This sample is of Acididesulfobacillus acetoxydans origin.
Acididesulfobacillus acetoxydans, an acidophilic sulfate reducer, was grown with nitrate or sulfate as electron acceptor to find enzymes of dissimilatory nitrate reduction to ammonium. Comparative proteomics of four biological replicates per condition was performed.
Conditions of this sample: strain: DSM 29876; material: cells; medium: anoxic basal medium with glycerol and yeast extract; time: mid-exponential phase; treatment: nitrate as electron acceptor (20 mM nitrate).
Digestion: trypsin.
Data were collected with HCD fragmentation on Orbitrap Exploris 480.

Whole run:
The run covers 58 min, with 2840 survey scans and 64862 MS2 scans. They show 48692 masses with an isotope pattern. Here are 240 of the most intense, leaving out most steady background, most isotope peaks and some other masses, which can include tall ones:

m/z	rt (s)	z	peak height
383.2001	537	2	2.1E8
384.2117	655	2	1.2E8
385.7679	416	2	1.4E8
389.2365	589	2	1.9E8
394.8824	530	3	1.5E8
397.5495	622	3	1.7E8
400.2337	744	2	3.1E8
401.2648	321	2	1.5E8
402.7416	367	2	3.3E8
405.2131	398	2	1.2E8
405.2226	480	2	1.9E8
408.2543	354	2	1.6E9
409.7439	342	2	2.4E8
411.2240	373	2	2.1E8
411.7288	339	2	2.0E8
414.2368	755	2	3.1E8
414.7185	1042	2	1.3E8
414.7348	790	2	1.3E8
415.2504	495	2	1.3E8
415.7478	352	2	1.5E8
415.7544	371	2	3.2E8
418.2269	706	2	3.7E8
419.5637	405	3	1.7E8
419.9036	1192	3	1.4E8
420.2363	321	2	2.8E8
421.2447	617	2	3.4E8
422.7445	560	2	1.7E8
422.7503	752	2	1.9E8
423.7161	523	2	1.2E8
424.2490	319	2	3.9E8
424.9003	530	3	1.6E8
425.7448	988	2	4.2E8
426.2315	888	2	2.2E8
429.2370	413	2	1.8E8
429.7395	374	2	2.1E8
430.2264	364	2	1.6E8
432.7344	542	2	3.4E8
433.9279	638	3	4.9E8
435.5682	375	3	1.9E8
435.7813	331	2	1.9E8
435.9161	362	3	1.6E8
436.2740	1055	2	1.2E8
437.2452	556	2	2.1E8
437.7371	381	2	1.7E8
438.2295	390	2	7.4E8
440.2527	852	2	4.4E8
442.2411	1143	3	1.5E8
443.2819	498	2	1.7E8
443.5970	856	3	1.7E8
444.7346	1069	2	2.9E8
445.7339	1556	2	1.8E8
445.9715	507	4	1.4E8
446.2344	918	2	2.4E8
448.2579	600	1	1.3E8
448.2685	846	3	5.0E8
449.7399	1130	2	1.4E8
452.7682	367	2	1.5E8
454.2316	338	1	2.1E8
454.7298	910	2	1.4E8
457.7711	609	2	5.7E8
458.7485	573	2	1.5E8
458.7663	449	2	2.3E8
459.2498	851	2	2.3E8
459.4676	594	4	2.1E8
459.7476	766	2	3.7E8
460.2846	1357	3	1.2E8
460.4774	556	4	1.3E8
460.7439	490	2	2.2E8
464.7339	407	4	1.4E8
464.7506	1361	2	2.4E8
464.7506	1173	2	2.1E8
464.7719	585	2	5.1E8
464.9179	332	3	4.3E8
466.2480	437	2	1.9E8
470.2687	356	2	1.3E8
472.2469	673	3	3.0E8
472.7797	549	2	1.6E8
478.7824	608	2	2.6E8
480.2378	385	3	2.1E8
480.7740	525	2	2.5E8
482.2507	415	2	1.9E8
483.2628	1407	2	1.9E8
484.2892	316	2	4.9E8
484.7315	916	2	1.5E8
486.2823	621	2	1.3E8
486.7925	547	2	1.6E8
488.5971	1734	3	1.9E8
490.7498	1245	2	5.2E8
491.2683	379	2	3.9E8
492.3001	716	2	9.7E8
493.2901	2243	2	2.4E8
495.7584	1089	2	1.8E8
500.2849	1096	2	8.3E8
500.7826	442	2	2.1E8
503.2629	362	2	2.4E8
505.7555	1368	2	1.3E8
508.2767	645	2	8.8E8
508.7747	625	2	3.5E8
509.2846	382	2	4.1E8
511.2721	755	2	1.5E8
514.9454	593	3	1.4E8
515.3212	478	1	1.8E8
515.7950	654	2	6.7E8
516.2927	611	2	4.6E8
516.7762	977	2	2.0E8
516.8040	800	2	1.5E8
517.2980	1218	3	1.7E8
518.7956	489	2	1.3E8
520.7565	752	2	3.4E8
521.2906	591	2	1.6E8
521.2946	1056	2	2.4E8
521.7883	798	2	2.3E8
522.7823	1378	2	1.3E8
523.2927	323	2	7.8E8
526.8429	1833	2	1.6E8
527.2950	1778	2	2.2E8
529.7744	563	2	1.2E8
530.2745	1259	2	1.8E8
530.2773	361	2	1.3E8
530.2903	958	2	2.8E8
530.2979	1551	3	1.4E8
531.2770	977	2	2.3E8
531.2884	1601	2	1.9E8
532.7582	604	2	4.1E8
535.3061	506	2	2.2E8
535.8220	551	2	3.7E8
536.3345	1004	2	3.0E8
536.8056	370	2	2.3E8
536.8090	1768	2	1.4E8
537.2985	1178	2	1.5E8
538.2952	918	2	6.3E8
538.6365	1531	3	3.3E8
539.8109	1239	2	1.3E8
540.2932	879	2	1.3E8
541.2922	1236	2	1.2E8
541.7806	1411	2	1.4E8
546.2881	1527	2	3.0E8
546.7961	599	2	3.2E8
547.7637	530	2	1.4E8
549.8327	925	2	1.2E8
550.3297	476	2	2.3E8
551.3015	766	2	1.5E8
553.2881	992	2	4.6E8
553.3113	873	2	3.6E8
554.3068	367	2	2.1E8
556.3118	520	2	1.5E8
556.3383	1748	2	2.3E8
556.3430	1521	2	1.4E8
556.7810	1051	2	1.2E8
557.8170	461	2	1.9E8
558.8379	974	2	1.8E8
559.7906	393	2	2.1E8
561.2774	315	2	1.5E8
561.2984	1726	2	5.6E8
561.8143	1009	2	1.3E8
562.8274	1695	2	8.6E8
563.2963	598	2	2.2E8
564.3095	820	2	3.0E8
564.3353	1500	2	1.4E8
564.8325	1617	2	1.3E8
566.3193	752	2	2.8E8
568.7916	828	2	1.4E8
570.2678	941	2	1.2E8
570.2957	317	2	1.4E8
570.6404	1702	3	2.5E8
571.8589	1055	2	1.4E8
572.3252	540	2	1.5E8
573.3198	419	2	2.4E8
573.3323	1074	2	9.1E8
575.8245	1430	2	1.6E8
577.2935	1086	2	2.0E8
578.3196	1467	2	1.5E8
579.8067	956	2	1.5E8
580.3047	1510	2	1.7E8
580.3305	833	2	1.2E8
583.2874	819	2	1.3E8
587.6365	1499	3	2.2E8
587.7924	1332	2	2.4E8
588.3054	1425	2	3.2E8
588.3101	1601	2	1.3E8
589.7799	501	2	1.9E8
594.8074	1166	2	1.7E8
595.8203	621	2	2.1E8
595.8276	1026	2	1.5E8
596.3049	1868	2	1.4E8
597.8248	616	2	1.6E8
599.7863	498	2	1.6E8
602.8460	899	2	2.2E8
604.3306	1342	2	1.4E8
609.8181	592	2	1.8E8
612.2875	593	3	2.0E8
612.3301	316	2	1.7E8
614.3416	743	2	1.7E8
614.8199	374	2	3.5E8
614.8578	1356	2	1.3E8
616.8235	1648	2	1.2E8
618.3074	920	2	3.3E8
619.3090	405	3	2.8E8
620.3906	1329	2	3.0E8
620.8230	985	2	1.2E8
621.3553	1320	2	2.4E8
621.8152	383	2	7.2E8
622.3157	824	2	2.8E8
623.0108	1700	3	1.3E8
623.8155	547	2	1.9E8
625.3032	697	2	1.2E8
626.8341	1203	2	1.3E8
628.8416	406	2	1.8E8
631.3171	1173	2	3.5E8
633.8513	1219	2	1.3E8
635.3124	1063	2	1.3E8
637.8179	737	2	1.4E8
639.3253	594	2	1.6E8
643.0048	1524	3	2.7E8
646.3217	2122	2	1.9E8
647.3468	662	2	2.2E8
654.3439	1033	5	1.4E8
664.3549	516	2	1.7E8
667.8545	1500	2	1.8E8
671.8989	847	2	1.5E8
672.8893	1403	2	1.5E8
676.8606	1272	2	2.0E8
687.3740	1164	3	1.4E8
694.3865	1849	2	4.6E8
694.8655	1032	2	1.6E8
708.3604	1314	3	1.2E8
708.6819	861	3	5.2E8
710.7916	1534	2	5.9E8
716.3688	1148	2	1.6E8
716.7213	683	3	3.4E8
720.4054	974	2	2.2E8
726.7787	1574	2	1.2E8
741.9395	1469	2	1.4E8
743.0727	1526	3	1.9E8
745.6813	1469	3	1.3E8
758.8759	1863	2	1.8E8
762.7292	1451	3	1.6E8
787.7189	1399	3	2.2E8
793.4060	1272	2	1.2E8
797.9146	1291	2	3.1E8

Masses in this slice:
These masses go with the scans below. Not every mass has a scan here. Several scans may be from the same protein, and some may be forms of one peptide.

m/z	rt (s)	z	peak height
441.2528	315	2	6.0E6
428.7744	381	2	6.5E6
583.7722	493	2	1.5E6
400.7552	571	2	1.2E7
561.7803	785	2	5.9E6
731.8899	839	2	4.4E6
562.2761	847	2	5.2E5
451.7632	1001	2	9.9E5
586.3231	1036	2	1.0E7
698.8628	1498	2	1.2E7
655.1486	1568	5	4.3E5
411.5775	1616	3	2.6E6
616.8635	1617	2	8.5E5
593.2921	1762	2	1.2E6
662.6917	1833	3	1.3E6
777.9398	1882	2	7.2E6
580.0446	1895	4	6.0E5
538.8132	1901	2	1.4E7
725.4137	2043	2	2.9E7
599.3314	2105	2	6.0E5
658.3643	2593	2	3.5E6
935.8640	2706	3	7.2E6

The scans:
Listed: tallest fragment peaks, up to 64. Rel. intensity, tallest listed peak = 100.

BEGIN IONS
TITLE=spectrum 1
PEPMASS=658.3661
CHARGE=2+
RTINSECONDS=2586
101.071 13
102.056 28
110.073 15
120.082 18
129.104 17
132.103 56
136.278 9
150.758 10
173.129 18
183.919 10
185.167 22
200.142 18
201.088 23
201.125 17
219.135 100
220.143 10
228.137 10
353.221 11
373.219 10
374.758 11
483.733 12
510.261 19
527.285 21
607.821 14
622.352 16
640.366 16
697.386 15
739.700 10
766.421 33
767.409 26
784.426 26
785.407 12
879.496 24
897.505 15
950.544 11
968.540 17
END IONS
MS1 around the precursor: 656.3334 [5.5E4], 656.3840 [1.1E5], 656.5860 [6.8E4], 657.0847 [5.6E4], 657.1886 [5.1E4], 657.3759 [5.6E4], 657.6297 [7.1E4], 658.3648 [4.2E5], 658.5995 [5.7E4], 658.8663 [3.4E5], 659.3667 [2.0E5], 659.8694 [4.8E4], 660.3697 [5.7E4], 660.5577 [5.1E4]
Sequence: QVGLELGSLAESL [99%]
Source protein: Methyl-accepting chemotaxis protein (MCP) signalling domain (DEACI_0168, A0A8S0Y064)
Annotation: y2+ 219.135, y1+ 132.103, b8-H2O+ 766.421, E immonium 102.056, b8+ 784.426, b9-H2O+ 879.496, int. AE 201.088, b5+ 527.285, b5-NH3+ 510.261, a2+ 200.142, b10+ 968.540, y2-H2O+ 201.125, b6+ 640.366, b6-H2O+ 622.352, b7+ 697.386, b9+ 897.505, a1+ 101.071, b10-H2O+ 950.544, b2+ 228.137

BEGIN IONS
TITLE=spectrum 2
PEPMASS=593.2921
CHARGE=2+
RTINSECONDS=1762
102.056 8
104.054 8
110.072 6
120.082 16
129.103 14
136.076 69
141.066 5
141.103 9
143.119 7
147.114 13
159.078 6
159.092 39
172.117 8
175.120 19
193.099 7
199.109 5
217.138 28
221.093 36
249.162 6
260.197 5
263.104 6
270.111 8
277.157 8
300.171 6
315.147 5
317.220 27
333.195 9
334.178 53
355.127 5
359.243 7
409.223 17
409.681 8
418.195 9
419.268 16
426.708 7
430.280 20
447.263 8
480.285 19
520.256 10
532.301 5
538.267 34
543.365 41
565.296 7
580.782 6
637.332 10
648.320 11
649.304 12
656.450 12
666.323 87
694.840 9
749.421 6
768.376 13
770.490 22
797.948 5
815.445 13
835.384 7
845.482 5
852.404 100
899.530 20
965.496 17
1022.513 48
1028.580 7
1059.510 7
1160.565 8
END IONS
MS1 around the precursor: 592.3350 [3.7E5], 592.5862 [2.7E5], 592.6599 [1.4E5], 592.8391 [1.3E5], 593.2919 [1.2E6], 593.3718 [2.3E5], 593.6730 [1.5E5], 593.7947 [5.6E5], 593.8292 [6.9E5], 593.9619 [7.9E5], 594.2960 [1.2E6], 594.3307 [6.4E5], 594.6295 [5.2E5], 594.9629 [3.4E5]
Sequence: YGLWQESFR [99%]
Source protein: Radical SAM domain protein (DEACI_0050, A0A8S0W1K2)
Annotation: y6+ 852.404, y5+ 666.323, Y immonium 136.076, b3+ 334.178, y8+ 1022.513, W immonium 159.092, b2+ 221.093, y4+ 538.267, y1+ 175.120, y3+ 409.223, y7+ 965.496, F immonium 120.082, y5-NH3+ 649.304, b5+ 648.320, b4+ 520.256, y6-NH3++ 418.195, E immonium 102.056, y6++ 426.708, y6-NH3+ 835.384, a2+ 193.099, int. LW 300.171, int. WQ 315.147
Apparently also in the isolation window: ASEENILAALR, charge 2, m/z 593.83; its peaks: b2+ 159.078, y3+ 359.243, y4+ 430.280, y5+ 543.365, y6+ 656.450, y7+ 770.490, y9+ 1028.580

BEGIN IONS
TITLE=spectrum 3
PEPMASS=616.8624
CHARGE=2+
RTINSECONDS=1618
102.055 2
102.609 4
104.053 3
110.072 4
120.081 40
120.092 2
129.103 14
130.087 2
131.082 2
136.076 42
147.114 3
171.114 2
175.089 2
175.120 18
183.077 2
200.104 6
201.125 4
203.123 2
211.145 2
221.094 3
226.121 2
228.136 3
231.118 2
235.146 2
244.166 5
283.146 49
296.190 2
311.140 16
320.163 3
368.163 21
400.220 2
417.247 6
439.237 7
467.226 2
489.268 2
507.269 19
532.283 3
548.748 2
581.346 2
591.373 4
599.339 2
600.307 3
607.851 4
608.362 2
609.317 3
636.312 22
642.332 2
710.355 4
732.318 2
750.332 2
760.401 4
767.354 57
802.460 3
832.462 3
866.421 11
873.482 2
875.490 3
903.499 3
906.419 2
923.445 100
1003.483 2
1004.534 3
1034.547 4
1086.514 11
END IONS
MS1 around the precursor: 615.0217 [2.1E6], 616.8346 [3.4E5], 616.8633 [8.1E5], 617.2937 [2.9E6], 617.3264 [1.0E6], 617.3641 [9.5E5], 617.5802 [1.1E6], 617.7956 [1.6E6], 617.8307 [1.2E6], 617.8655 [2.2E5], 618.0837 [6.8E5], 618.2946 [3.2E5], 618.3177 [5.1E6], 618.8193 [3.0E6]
Sequence: ATAGIIDFIRR [90%]
Source protein: Methyl-accepting chemotaxis protein (MCP) signalling domain (DEACI_0168, A0A8S0Y064)
Annotation: b4-H2O+ 283.146, F immonium 120.081, y1+ 175.120, prec-H2O++ 607.851, y4+ 591.373, y6-NH3+ 802.460, int. IIDF 489.268, y10++ 581.346, b3-H2O+ 226.121
Apparently also in the isolation window: FYGVMEGQFR, charge 2, m/z 617.29; its peaks: b2+ 311.140, b3+ 368.163, b4+ 467.226, y4+ 507.269, y5+ 636.312, y6+ 767.354, y7+ 866.421, y8+ 923.445

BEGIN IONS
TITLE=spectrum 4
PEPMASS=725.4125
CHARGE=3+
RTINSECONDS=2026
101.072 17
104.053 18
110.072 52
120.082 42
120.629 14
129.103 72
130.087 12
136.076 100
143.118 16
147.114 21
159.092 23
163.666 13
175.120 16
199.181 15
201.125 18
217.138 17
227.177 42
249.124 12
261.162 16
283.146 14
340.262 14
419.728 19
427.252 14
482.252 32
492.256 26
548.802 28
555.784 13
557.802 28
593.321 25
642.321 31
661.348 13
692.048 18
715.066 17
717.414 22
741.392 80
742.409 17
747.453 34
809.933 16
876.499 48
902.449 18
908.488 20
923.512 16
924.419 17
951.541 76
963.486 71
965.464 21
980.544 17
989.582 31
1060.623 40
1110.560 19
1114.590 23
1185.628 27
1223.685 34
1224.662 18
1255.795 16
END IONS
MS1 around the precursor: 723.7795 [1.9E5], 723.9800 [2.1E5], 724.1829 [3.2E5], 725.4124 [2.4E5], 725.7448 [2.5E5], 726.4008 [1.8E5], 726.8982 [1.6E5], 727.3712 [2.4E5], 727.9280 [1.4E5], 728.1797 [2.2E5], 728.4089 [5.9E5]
Sequence: LRENEVPLYALESFRPLK [99%]
Source protein: Radical SAM domain protein (DEACI_0050, A0A8S0W1K2)
Annotation: Y immonium 136.076, b6+ 741.392, b8+ 951.541, y1-H2O+ 129.103, y7+ 876.499, F immonium 120.082, y9+ 1060.623, y6+ 747.453, y10+ 1223.685, y8+ 989.582, b5+ 642.321, b9++ 557.802, b9-H2O++ 548.802, b10+ 1185.628, b10++ 593.321, b9+ 1114.590, y12++ 717.414, y1+ 147.114, b7++ 419.728, y1-NH3+ 130.087

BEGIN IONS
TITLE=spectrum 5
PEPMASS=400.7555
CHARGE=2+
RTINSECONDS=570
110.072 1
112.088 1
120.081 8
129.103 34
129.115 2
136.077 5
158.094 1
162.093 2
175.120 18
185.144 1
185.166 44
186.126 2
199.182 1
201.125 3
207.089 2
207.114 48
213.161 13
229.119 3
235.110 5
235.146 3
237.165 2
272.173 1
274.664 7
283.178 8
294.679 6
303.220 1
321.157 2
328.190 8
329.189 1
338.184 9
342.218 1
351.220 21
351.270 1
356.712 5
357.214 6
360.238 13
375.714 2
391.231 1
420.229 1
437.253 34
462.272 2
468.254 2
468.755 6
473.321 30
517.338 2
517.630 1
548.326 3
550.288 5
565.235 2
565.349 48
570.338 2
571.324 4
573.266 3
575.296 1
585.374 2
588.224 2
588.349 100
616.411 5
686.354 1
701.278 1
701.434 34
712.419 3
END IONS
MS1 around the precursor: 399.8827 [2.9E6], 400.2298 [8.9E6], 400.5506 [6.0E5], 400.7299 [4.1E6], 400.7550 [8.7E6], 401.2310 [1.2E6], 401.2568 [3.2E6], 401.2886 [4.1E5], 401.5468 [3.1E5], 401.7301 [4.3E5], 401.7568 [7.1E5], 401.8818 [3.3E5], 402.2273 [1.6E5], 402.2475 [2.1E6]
Sequence: VLDLGKR [98%]
Source protein: Radical SAM domain protein (DEACI_0050, A0A8S0W1K2)
Annotation: y5+ 588.349, a2+ 185.166, y6+ 701.434, y4+ 473.321, y6++ 351.220, y1+ 175.120, y3+ 360.238, b2+ 213.161, b3+ 328.190, y5++ 294.679, y5-NH3+ 571.324, int. LD 229.119, int. LD-CO 201.125, int. GK 186.126, y4++ 237.165, R immonium 129.115, y5-H2O+ 570.338, R-NH3 immonium 112.088, y6-H2O++ 342.218, y1-NH3+ 158.094

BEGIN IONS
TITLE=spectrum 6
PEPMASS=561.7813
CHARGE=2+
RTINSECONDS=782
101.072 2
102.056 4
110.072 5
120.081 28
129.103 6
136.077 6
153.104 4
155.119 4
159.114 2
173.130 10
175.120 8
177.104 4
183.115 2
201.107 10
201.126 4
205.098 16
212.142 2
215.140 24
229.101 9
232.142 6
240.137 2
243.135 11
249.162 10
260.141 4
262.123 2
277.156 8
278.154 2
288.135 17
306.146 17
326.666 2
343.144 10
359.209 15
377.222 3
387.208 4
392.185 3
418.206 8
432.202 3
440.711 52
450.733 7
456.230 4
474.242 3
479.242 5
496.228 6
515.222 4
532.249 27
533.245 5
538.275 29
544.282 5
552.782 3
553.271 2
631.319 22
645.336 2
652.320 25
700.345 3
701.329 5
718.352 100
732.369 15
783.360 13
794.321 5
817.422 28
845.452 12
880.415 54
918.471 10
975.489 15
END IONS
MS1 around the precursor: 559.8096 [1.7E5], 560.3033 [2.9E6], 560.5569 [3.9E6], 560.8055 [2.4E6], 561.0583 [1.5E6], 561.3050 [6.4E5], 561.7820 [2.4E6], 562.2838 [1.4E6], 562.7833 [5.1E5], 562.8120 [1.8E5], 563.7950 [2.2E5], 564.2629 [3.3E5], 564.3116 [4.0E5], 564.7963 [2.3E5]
Sequence: FGTVSVNGEGR [99%]
Source protein: Glucose-1-phosphate adenylyltransferase (glgC, A0A8S0VY97)
Annotation: y7+ 718.352, F immonium 120.081, y8+ 817.422, y5+ 532.249, y6+ 631.319, b3+ 306.146, b3-H2O+ 288.135, b2+ 205.098, y10+ 975.489, int. TV-CO 173.130, y9+ 918.471, y1+ 175.120, y4+ 418.206, y9-H2O++ 450.733, y2+ 232.142, y10-H2O++ 479.242, y7-NH3+ 701.329, y5-NH3+ 515.222, a2+ 177.104, b4-H2O+ 387.208, E immonium 102.056, int. TV 201.126, prec-H2O++ 552.782, b5-H2O+ 474.242, y7-H2O+ 700.345, prec-NH3++ 553.271, a3+ 278.154, int. TV-H2O 183.115

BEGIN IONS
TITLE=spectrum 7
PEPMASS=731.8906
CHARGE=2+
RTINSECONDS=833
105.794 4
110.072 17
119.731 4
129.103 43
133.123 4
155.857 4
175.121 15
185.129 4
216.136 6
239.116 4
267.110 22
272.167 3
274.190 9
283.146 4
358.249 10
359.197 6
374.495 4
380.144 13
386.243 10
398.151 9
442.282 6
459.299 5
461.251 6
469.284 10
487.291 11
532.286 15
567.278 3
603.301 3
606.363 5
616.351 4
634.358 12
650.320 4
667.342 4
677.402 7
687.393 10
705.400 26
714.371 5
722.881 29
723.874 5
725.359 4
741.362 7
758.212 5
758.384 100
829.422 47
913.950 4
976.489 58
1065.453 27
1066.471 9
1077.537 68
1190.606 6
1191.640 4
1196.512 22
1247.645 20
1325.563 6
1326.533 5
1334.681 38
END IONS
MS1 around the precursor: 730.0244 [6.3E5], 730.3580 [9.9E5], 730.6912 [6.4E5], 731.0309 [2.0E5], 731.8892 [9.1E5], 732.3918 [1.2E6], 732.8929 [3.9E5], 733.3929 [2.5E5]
Sequence: KSGLTFAPEAGTQR [99%]
Source protein: Radical SAM domain protein (DEACI_0050, A0A8S0W1K2)
Annotation: y7+ 758.384, y10+ 1077.537, y9+ 976.489, y8+ 829.422, y13+ 1334.681, prec-H2O++ 722.881, b7+ 705.400, y12+ 1247.645, y5+ 532.286, y1+ 175.121, b6+ 634.358, b5+ 487.291, b4+ 386.243, b5-H2O+ 469.284, a4+ 358.249, b7-H2O+ 687.393, a7+ 677.402, y7-NH3+ 741.362, int. SGLT 359.197, b2+ 216.136, y4+ 461.251, a5+ 459.299, a6+ 606.363, b6-H2O+ 616.351

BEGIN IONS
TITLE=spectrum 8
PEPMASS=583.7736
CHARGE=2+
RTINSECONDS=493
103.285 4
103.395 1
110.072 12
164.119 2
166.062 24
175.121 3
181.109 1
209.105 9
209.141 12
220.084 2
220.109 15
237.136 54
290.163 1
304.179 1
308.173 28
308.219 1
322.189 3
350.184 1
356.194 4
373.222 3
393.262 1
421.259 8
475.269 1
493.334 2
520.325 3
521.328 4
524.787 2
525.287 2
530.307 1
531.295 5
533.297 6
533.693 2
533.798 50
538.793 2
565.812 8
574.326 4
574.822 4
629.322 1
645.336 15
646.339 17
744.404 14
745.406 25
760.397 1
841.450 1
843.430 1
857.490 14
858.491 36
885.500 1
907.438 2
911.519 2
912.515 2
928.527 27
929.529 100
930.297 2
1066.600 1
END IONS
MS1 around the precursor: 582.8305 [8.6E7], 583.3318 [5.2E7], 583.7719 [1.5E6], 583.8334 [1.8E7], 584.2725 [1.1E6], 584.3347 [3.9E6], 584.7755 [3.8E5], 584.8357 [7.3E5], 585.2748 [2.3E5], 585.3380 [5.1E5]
Sequence: MQM(+15.99)TEGIANR [65%]; alternatively M(+15.99)QMTEGIANR [25%]
Source protein: Methyl-accepting chemotaxis protein (MCP) signalling domain (DEACI_0168, A0A8S0Y064)
Annotation (best match): y1+ 175.121, y8+ 907.438, y5+ 530.307, y7+ 760.397, y8-CH4SO+ 843.430
Apparently also in the isolation window: VHALVNGTPTR, charge 2, m/z 582.83; its peaks: b2+ 237.136, b3+ 308.173, y3+ 373.222, b4+ 421.259, b5+ 520.325, y6+ 645.336, y7+ 744.404, y9+ 928.527

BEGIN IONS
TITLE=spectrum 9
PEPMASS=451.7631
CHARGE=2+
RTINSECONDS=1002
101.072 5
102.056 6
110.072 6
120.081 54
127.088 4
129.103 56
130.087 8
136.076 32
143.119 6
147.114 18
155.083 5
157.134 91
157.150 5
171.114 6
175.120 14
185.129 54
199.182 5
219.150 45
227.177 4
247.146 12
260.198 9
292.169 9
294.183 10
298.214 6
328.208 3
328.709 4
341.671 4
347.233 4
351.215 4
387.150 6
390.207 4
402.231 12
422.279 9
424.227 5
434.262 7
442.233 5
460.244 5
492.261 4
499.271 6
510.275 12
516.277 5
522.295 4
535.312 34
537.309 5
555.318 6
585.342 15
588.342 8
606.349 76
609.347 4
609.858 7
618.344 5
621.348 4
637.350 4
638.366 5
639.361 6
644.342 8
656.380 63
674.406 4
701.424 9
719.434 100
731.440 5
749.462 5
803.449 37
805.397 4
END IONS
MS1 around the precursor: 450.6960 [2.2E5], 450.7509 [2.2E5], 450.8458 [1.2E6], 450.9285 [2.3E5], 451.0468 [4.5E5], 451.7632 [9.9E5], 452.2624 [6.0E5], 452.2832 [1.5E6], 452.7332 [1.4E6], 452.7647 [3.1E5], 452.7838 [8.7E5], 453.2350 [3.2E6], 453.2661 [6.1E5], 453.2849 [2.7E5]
Sequence: VFAYKFK [99%]
Source protein: Glucose-1-phosphate adenylyltransferase (glgC, A0A8S0VY97)
Annotation: y5+ 656.380, y1-H2O+ 129.103, F immonium 120.081, a2+ 219.150, y6+ 803.449, Y immonium 136.076, y1+ 147.114, y4+ 585.342, int. FAYK 510.275, y6++ 402.231, b2+ 247.146, y2+ 294.183, y3+ 422.279, y1-NH3+ 130.087, y5-NH3+ 639.361, b5+ 609.347
Apparently also in the isolation window: ALLATSSLK, charge 2, m/z 452.28; its peaks: b2+ 185.129, y2+ 260.198, b3+ 298.214, y3+ 347.233, y4+ 434.262, y5+ 535.312, y6+ 606.349, y7+ 719.434

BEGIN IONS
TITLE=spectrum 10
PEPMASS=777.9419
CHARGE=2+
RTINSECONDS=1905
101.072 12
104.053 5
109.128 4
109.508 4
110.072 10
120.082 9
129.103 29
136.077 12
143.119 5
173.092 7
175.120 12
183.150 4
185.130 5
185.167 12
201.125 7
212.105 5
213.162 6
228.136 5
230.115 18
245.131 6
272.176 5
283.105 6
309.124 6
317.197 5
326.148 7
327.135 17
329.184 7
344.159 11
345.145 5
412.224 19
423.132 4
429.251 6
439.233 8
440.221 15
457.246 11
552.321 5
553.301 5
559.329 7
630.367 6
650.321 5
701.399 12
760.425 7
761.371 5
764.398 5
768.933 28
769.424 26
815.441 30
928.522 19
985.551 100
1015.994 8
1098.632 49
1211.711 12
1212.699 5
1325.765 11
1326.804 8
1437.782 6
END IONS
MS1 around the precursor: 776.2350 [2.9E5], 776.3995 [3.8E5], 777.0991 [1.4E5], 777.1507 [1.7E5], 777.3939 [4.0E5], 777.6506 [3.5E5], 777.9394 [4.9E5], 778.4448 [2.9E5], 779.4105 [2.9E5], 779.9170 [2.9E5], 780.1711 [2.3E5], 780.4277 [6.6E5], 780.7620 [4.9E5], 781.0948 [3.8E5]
Sequence: QTNLLGLNAAIEAAR [99%]
Source protein: Methyl-accepting chemotaxis protein (MCP) signalling domain (DEACI_0168, A0A8S0Y064)
Annotation: y10+ 985.551, y11+ 1098.632, y8+ 815.441, prec-H2O++ 768.933, prec-NH3++ 769.424, y9+ 928.522, b2+ 230.115, b3-NH3+ 327.135, b4-NH3+ 440.221, y1+ 175.120, y12+ 1211.711, y7+ 701.399, a1+ 101.072, b3+ 344.159, y13+ 1325.765, b4+ 457.246, b4-H2O+ 439.233, int. TNL 329.184, y5+ 559.329, b3-H2O+ 326.148, y6+ 630.367, a4+ 429.251, y3+ 317.197, b5-H2O+ 552.321, int. NL 228.136, b2-H2O+ 212.105, int. AI 185.130, b5-NH3+ 553.301

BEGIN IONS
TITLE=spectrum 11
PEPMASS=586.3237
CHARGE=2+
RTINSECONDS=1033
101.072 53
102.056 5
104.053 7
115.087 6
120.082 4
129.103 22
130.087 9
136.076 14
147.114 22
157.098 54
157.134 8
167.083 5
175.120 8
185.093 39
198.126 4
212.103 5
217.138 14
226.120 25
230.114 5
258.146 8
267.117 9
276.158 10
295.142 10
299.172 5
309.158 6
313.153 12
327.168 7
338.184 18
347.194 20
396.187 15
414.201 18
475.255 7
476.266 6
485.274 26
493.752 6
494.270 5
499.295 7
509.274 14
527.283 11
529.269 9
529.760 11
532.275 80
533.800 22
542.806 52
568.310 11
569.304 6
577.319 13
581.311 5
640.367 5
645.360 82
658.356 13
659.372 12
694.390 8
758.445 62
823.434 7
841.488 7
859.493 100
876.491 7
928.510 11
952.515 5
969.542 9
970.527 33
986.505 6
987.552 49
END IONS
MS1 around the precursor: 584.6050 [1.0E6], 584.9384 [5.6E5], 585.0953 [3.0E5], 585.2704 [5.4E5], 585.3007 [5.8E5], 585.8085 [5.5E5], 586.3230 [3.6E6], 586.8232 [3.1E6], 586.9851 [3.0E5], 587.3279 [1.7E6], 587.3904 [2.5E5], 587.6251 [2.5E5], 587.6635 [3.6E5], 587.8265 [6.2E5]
Sequence: SPQTLLGQAEK [99%]
Source protein: Radical SAM domain protein (DEACI_0050, A0A8S0W1K2)
Annotation: y8+ 859.493, y6+ 645.360, y5+ 532.275, y7+ 758.445, a2+ 157.098, Q immonium 101.072, y10++ 542.806, y9+ 987.552, b2+ 185.093, y9-NH3+ 970.527, y9-H2O++ 485.274, int. PQ 226.120, y1+ 147.114, y1-H2O+ 129.103, y10-H2O++ 533.800, y3+ 347.194, b4+ 414.201, b4-H2O+ 396.187, b5-H2O+ 509.274, prec-H2O++ 577.319, b3+ 313.153, b5+ 527.283, y2+ 276.158, b3-H2O+ 295.142, y1-NH3+ 130.087, y9-H2O+ 969.542, y2-H2O+ 258.146, int. PQT 327.168, y4+ 475.255, y8-H2O+ 841.488, int. PQT-H2O 309.158, b2-H2O+ 167.083, E immonium 102.056, b6+ 640.367, int. QT 230.114, int. QT-H2O 212.103, int. LGQ 299.172, int. PQ-CO 198.126
Apparently also in the isolation window: LAYEIKDYR, charge 2, m/z 585.81; its peaks: y1+ 175.120, y2+ 338.184, y4+ 581.311, y5+ 694.390, y6+ 823.434, y7+ 986.505

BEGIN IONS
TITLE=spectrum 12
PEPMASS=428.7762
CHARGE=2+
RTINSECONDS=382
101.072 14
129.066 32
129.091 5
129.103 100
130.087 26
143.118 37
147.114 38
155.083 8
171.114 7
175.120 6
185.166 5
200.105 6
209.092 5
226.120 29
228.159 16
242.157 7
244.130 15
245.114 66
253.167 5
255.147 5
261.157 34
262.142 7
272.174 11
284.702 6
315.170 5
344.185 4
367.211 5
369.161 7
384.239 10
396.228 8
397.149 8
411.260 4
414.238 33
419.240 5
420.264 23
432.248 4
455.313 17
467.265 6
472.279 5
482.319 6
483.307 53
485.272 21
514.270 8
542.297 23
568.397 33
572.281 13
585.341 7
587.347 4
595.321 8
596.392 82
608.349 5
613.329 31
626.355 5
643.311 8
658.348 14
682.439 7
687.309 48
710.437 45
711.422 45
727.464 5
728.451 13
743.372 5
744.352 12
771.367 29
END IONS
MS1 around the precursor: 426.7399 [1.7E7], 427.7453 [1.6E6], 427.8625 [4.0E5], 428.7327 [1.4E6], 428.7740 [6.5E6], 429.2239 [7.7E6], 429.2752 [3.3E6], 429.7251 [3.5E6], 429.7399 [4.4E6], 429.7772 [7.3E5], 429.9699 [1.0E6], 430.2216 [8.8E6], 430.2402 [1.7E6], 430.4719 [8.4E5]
Sequence: LRNVINK [95%]
Source protein: Radical SAM domain protein (DEACI_0050, A0A8S0W1K2)
Annotation: y1-H2O+ 129.103, b5+ 596.392, b4+ 483.307, b6+ 710.437, y1+ 147.114, y2+ 261.157, a5+ 568.397, y1-NH3+ 130.087, prec-NH3++ 420.264, a4+ 455.313, y2-NH3+ 244.130, b3+ 384.239, a6+ 682.439, b4++ 242.157, b2-NH3+ 253.167, b3-NH3+ 367.211

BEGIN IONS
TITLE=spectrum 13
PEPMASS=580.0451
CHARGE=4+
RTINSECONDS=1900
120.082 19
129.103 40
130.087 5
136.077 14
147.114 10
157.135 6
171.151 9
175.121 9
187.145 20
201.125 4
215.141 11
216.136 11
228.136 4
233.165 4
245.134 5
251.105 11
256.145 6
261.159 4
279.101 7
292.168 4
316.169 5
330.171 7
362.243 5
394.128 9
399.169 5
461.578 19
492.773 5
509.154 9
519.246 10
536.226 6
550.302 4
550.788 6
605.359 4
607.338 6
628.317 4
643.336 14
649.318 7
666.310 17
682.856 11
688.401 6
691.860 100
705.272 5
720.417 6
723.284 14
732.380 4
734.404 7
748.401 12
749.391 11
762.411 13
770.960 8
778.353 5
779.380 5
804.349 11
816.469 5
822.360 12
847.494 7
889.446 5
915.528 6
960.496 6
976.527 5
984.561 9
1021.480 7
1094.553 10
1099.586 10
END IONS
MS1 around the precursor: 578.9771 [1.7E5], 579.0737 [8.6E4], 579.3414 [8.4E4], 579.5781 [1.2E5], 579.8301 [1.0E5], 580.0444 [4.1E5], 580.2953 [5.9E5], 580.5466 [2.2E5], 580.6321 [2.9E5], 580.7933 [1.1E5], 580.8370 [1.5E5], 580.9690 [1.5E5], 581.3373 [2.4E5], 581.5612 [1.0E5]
Sequence: TLDYDDVLPWDHLESGVSKK [99%]
Source protein: Radical SAM domain protein (DEACI_0050, A0A8S0W1K2)
Annotation: y12++ 691.860, y1-H2O+ 129.103, a2+ 187.145, y12+++ 461.578, y11++ 643.336, Y immonium 136.077, b6+ 723.284, b7+ 822.360, y13++ 748.401, int. SK 216.136, int. DY-CO 251.105, b2+ 215.141, b7-H2O+ 804.349, y12-H2O++ 682.856, y1+ 147.114, y10+ 1099.586, y9+ 984.561, int. DYDD 509.154, int. DYD 394.128, b3+ 330.171, y7+ 734.404, int. DY 279.101, int. PWDHL 649.318, y8+ 847.494, int. PWDH 536.226, b6-H2O+ 705.272, y1-NH3+ 130.087, y9++ 492.773, y3+ 362.243, int. PWD 399.169, int. PWDHLE 778.353, y6+ 605.359, y10++ 550.302

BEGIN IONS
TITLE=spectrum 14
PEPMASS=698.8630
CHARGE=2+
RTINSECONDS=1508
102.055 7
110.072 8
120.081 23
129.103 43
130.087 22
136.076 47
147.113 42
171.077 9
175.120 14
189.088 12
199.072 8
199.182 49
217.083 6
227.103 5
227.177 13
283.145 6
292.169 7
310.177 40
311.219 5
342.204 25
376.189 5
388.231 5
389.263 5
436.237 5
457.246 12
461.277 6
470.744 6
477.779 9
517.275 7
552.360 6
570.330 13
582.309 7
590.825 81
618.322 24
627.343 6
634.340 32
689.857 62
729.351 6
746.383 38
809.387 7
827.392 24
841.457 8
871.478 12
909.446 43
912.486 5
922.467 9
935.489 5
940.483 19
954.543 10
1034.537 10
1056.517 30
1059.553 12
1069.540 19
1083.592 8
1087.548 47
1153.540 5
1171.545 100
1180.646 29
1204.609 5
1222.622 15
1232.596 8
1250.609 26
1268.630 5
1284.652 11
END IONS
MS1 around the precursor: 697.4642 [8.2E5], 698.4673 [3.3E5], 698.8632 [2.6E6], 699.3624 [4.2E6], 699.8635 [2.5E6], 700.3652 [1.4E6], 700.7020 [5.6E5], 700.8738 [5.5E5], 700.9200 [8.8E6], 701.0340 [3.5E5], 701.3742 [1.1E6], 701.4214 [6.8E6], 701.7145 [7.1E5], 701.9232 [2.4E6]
Sequence: ESPEIRDIFYK [99%]
Source protein: CheY-like superfamily (DEACI_1007, A0A8S0WM70)
Annotation: y9++ 590.825, prec-H2O++ 689.857, b9+ 1087.548, Y immonium 136.076, y1-H2O+ 129.103, y1+ 147.113, y2+ 310.177, y10++ 634.340, y9+ 1180.646, b10+ 1250.609, b7+ 827.392, F immonium 120.081, y1-NH3+ 130.087, b9-H2O+ 1069.540, b8+ 940.483, a10+ 1222.622, y4+ 570.330, a2+ 189.088, y3+ 457.246, a9+ 1059.553, y7+ 954.543, y7++ 477.779, b8-H2O+ 922.467, y8+ 1083.592, b2-H2O+ 199.072, b10-H2O+ 1232.596, y6+ 841.457, a1+ 102.055, b7-H2O+ 809.387, y2-H2O+ 292.169, y9-NH3++ 582.309, b2+ 217.083, b8++ 470.744, a8+ 912.486, int. PE 227.103, int. DIF 376.189

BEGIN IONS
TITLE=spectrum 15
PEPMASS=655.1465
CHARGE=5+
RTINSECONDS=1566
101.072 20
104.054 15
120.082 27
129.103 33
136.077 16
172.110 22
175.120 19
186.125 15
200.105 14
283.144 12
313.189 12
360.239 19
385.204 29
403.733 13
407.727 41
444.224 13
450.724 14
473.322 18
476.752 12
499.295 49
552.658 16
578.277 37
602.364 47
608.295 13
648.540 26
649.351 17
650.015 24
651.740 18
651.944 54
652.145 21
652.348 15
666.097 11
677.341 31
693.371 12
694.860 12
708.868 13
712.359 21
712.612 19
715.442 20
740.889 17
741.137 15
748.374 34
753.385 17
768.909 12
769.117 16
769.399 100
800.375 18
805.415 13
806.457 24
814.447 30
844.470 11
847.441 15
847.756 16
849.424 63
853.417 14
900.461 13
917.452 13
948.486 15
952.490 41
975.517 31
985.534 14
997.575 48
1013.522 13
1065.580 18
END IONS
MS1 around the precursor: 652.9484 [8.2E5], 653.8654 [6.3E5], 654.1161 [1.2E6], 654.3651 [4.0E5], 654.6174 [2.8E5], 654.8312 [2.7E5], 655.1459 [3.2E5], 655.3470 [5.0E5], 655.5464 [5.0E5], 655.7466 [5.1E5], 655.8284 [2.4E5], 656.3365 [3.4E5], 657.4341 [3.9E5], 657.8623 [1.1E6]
Sequence: QALLADAHDLHSDNDFGKNVLPGQIELGKR [90%]
Source protein: Glucose-1-phosphate adenylyltransferase (glgC, A0A8S0VY97)
Annotation: prec-NH3^5 M+1 651.944, y9++ 499.295, y9+ 997.575, y5+ 602.364, F immonium 120.082, a2+ 172.110, prec-NH3^5 M+2 652.145, a1+ 101.072, y6+ 715.442, y3+ 360.239, y1+ 175.120, y4+ 473.322, prec-NH3^5 651.740, y15+++ 552.658, prec-NH3^5 M+3 652.348, b2+ 200.105, b9-H2O+ 917.452, b3+ 313.189, int. PGQ 283.144
Apparently also in the isolation window: AFPEHSLAVIMPAQSNPR, charge 3, m/z 655.68; its peaks: y7+ 769.399, b9+ 952.490, y9+ 1013.522, b10+ 1065.580

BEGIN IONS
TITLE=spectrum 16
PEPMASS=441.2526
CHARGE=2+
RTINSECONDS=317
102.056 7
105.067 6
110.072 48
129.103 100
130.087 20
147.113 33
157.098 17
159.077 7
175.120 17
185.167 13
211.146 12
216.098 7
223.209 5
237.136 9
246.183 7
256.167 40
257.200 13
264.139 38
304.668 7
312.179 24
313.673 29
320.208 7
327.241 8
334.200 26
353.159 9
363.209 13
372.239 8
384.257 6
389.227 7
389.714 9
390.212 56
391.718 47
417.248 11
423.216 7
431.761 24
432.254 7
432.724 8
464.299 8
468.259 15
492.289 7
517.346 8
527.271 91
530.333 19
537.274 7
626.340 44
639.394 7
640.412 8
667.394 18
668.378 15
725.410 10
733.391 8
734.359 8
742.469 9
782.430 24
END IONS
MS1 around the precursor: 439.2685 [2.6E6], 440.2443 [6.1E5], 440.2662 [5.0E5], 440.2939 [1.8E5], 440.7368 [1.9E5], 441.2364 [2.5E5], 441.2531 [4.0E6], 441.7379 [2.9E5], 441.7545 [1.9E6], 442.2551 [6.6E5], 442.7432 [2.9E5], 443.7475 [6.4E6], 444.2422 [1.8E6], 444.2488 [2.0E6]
Sequence: VGVVHSGAR [99%]
Source protein: Methyl-accepting chemotaxis protein (MCP) signalling domain (DEACI_0168, A0A8S0Y064)
Annotation: a2+ 129.103, y5+ 527.271, y4+ 390.212, H immonium 110.072, y8++ 391.718, y6+ 626.340, b3+ 256.167, y5++ 264.139, y6++ 313.673, y8+ 782.430, y1+ 175.120, b2+ 157.098, y7++ 363.209, y7+ 725.410, int. HSGA 353.159, int. VH 237.136, int. SGA 216.098, y6-H2O++ 304.668, prec-H2O++ 432.254

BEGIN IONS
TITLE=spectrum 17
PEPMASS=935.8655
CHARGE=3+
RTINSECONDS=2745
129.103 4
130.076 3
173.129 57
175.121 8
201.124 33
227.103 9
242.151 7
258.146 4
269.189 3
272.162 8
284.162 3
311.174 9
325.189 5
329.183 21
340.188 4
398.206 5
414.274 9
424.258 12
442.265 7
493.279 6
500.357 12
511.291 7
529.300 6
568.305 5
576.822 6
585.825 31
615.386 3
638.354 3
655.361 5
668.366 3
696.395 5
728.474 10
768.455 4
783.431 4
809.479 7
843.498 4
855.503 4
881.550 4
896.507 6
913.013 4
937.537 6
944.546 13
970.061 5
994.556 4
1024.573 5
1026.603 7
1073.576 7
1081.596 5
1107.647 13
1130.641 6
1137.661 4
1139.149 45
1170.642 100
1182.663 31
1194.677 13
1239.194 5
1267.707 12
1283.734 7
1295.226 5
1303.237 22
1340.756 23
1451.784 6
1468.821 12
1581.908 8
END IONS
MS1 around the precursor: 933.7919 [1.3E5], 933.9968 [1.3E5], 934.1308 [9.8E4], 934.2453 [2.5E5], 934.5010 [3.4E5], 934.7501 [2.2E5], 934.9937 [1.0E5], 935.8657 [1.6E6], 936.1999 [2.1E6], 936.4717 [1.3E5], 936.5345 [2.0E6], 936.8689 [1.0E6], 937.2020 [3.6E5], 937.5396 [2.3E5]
Sequence: TVAGLSPELLDKLQGLPETDLDLIVR [99%]
Source protein: CheY-like superfamily (DEACI_1007, A0A8S0WM70)
Annotation: y10+ 1170.642, a2+ 173.129, y20++ 1139.149, b2+ 201.124, y21++ 1182.663, y10++ 585.825, y12+ 1340.756, y24++ 1303.237, b4+ 329.183, y8+ 944.546, b5-H2O+ 424.258, y23++ 1267.707, y13+ 1468.821, y4+ 500.357, y6+ 728.474, a5+ 414.274, b4-H2O+ 311.174, int. PE 227.103, y14+ 1581.908, y1+ 175.121, b3+ 272.162, int. LQ 242.151, b5+ 442.265, y11+ 1283.734, y9+ 1073.576, b16-H2O++ 809.479, b6-H2O+ 511.291, y13-NH3+ 1451.784, y20-NH3++ 1130.641, b6+ 529.300, y10-H2O++ 576.822, int. PELLDK 696.395, y22++ 1239.194, y19-H2O++ 1081.596, int. GLS 258.146, y15++ 855.503, y7+ 843.498, y16++ 913.013, int. PEL 340.188, y5+ 615.386

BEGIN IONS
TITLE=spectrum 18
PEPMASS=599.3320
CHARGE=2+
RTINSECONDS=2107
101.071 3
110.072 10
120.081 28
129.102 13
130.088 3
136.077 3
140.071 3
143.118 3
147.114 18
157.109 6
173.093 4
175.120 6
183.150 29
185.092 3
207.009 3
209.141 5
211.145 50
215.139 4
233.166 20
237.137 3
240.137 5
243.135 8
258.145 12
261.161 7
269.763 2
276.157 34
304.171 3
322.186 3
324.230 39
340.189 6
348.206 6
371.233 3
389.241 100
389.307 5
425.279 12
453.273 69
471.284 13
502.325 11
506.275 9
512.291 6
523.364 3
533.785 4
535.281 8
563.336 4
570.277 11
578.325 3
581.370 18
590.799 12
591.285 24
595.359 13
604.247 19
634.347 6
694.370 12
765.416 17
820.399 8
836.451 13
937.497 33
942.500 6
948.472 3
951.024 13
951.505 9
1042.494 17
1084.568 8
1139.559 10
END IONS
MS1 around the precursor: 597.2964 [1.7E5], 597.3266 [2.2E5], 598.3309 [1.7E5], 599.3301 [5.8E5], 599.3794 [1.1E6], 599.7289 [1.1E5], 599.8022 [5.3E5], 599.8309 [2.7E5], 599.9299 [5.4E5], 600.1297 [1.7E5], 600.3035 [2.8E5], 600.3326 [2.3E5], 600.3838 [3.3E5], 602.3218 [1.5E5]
Sequence: IFTAAMQLFR [99%]
Source protein: Bacterial regulatory proteins, tetR family (DEACI_0355, A0A8S0X6F3)
Annotation: y8+ 937.497, F immonium 120.081, a2+ 233.166, y6+ 765.416, y7+ 836.451, y5+ 694.370, y9+ 1084.568, b2+ 261.161, y1+ 175.120, y1-H2O+ 157.109, y9-H2O++ 533.785, y4+ 563.336, Q immonium 101.071, y2+ 322.186

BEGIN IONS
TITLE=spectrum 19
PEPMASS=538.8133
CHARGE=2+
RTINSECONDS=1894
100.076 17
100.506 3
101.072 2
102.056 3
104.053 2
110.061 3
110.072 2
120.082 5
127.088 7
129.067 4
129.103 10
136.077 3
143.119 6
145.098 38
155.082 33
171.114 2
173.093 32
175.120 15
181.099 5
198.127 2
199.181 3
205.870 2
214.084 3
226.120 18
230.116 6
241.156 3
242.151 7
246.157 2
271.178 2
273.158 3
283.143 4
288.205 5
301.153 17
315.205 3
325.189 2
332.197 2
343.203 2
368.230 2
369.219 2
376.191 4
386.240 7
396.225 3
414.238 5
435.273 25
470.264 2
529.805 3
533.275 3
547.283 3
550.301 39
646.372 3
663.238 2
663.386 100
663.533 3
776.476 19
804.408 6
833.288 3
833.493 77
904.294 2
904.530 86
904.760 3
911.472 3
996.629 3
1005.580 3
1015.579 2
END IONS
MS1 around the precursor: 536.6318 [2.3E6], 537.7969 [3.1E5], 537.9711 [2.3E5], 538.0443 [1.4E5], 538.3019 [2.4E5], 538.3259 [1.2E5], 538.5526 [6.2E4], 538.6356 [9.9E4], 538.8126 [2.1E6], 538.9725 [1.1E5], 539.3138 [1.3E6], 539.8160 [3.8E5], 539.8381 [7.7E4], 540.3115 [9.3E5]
Sequence: ATAGIIDFIR [99%]
Source protein: Methyl-accepting chemotaxis protein (MCP) signalling domain (DEACI_0168, A0A8S0Y064)
Annotation: y5+ 663.386, y8+ 904.530, y7+ 833.493, y4+ 550.301, a2+ 145.098, b2-H2O+ 155.082, b2+ 173.093, y3+ 435.273, y6+ 776.476, b3-H2O+ 226.120, b4+ 301.153, y1+ 175.120, a5+ 386.240, int. AGI 242.151, int. TAG 230.116, int. GI-CO 143.119, y2+ 288.205, F immonium 120.082, b5+ 414.238, b4-H2O+ 283.143, int. AG 129.067, int. IDF 376.191, y4-NH3+ 533.275, a4+ 273.158, prec-H2O++ 529.805, y9+ 1005.580, b5-H2O+ 396.225, y2-NH3+ 271.178, int. GI 171.114, int. AG-CO 101.072, y5++ 332.197

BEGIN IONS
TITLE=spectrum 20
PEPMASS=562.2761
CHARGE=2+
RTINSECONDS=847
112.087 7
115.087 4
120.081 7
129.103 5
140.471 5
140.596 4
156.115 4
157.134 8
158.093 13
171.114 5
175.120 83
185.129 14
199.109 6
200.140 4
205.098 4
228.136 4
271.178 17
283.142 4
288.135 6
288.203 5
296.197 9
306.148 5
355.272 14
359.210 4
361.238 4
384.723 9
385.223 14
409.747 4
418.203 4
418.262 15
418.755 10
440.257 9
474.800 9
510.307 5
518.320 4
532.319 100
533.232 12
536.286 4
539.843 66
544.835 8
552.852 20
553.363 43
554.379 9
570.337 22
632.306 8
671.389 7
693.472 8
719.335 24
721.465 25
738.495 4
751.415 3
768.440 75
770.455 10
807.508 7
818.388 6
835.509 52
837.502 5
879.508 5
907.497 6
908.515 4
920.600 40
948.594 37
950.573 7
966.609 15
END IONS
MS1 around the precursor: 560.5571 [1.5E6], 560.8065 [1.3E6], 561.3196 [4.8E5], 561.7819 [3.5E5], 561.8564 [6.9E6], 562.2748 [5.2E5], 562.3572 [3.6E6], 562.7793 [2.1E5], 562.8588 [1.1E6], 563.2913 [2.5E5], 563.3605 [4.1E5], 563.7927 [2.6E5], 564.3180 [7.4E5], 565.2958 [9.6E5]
Against scan 6, the neutral mass is about 0.99 Da heavier. Recurring here: scan 6's b2+, b3+, y1+ and y4+. Shifted by that mass: scan 6's y5+ to 533.232, y6+ to 632.306, y7+ to 719.335.
Sequence: FGTVSVN(+0.98)GEGR [98%]
Source protein: Glucose-1-phosphate adenylyltransferase (glgC, A0A8S0VY97)
Annotation: y1+ 175.120, y7+ 719.335, y1-NH3+ 158.093, y5+ 533.232, y6+ 632.306, F immonium 120.081, R-NH3 immonium 112.087, b3-H2O+ 288.135, y8+ 818.388, b3+ 306.148, y4+ 418.203, b2+ 205.098

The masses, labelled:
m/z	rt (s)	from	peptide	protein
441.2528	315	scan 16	VGVVHSGAR	Methyl-accepting chemotaxis protein (MCP) signalling domain (A0A8S0Y064)
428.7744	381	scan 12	LRNVINK	Radical SAM domain protein (A0A8S0W1K2)
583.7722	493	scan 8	MQM(+15.99)TEGIANR (site uncertain)	Methyl-accepting chemotaxis protein (MCP) signalling domain (A0A8S0Y064)
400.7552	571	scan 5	VLDLGKR	Radical SAM domain protein (A0A8S0W1K2)
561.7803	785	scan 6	FGTVSVNGEGR	glgC
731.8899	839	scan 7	KSGLTFAPEAGTQR	Radical SAM domain protein (A0A8S0W1K2)
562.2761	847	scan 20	FGTVSVN(+0.98)GEGR	glgC
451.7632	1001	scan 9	VFAYKFK	glgC
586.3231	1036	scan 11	SPQTLLGQAEK	Radical SAM domain protein (A0A8S0W1K2)
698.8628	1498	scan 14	ESPEIRDIFYK	CheY-like superfamily (A0A8S0WM70)
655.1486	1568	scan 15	QALLADAHDLHSDNDFGKNVLPGQIELGKR	glgC
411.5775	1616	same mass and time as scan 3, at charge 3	ATAGIIDFIRR	Methyl-accepting chemotaxis protein (MCP) signalling domain (A0A8S0Y064)
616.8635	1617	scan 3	ATAGIIDFIRR	Methyl-accepting chemotaxis protein (MCP) signalling domain (A0A8S0Y064)
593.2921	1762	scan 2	YGLWQESFR	Radical SAM domain protein (A0A8S0W1K2)
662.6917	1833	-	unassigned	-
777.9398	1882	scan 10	QTNLLGLNAAIEAAR	Methyl-accepting chemotaxis protein (MCP) signalling domain (A0A8S0Y064)
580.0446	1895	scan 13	TLDYDDVLPWDHLESGVSKK	Radical SAM domain protein (A0A8S0W1K2)
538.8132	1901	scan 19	ATAGIIDFIR	Methyl-accepting chemotaxis protein (MCP) signalling domain (A0A8S0Y064)
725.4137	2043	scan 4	LRENEVPLYALESFRPLK	Radical SAM domain protein (A0A8S0W1K2)
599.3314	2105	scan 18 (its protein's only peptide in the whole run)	IFTAAMQLFR	Bacterial regulatory proteins, tetR family (A0A8S0X6F3) (rests on one peptide)
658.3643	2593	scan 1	QVGLELGSLAESL	Methyl-accepting chemotaxis protein (MCP) signalling domain (A0A8S0Y064)
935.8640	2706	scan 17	TVAGLSPELLDKLQGLPETDLDLIVR	CheY-like superfamily (A0A8S0WM70)

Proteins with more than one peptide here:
- Scans 1, 3, 8, 10, 16 and 19: 6 peptides of Methyl-accepting chemotaxis protein (MCP) signalling domain (DEACI_0168, A0A8S0Y064). These scans cover residues 1-10, 41-49, 172-182, 186-200 and 273-285 of its 285 residues.
- Scans 2, 4, 5, 7, 11, 12 and 13: 7 peptides of Radical SAM domain protein (DEACI_0050, A0A8S0W1K2). These scans cover residues 91-108, 294-304, 368-388, 436-442, 538-546 and 559-578 of its 618 residues.
- Scans 6, 9, 15 and 20: 3 peptides of Glucose-1-phosphate adenylyltransferase (glgC, A0A8S0VY97). These scans cover residues 163-173 and 203-239 of its 396 residues.
- Scans 14 and 17: 2 peptides of CheY-like superfamily (DEACI_1007, A0A8S0WM70). These scans cover residues 242-252 and 280-305 of its 316 residues.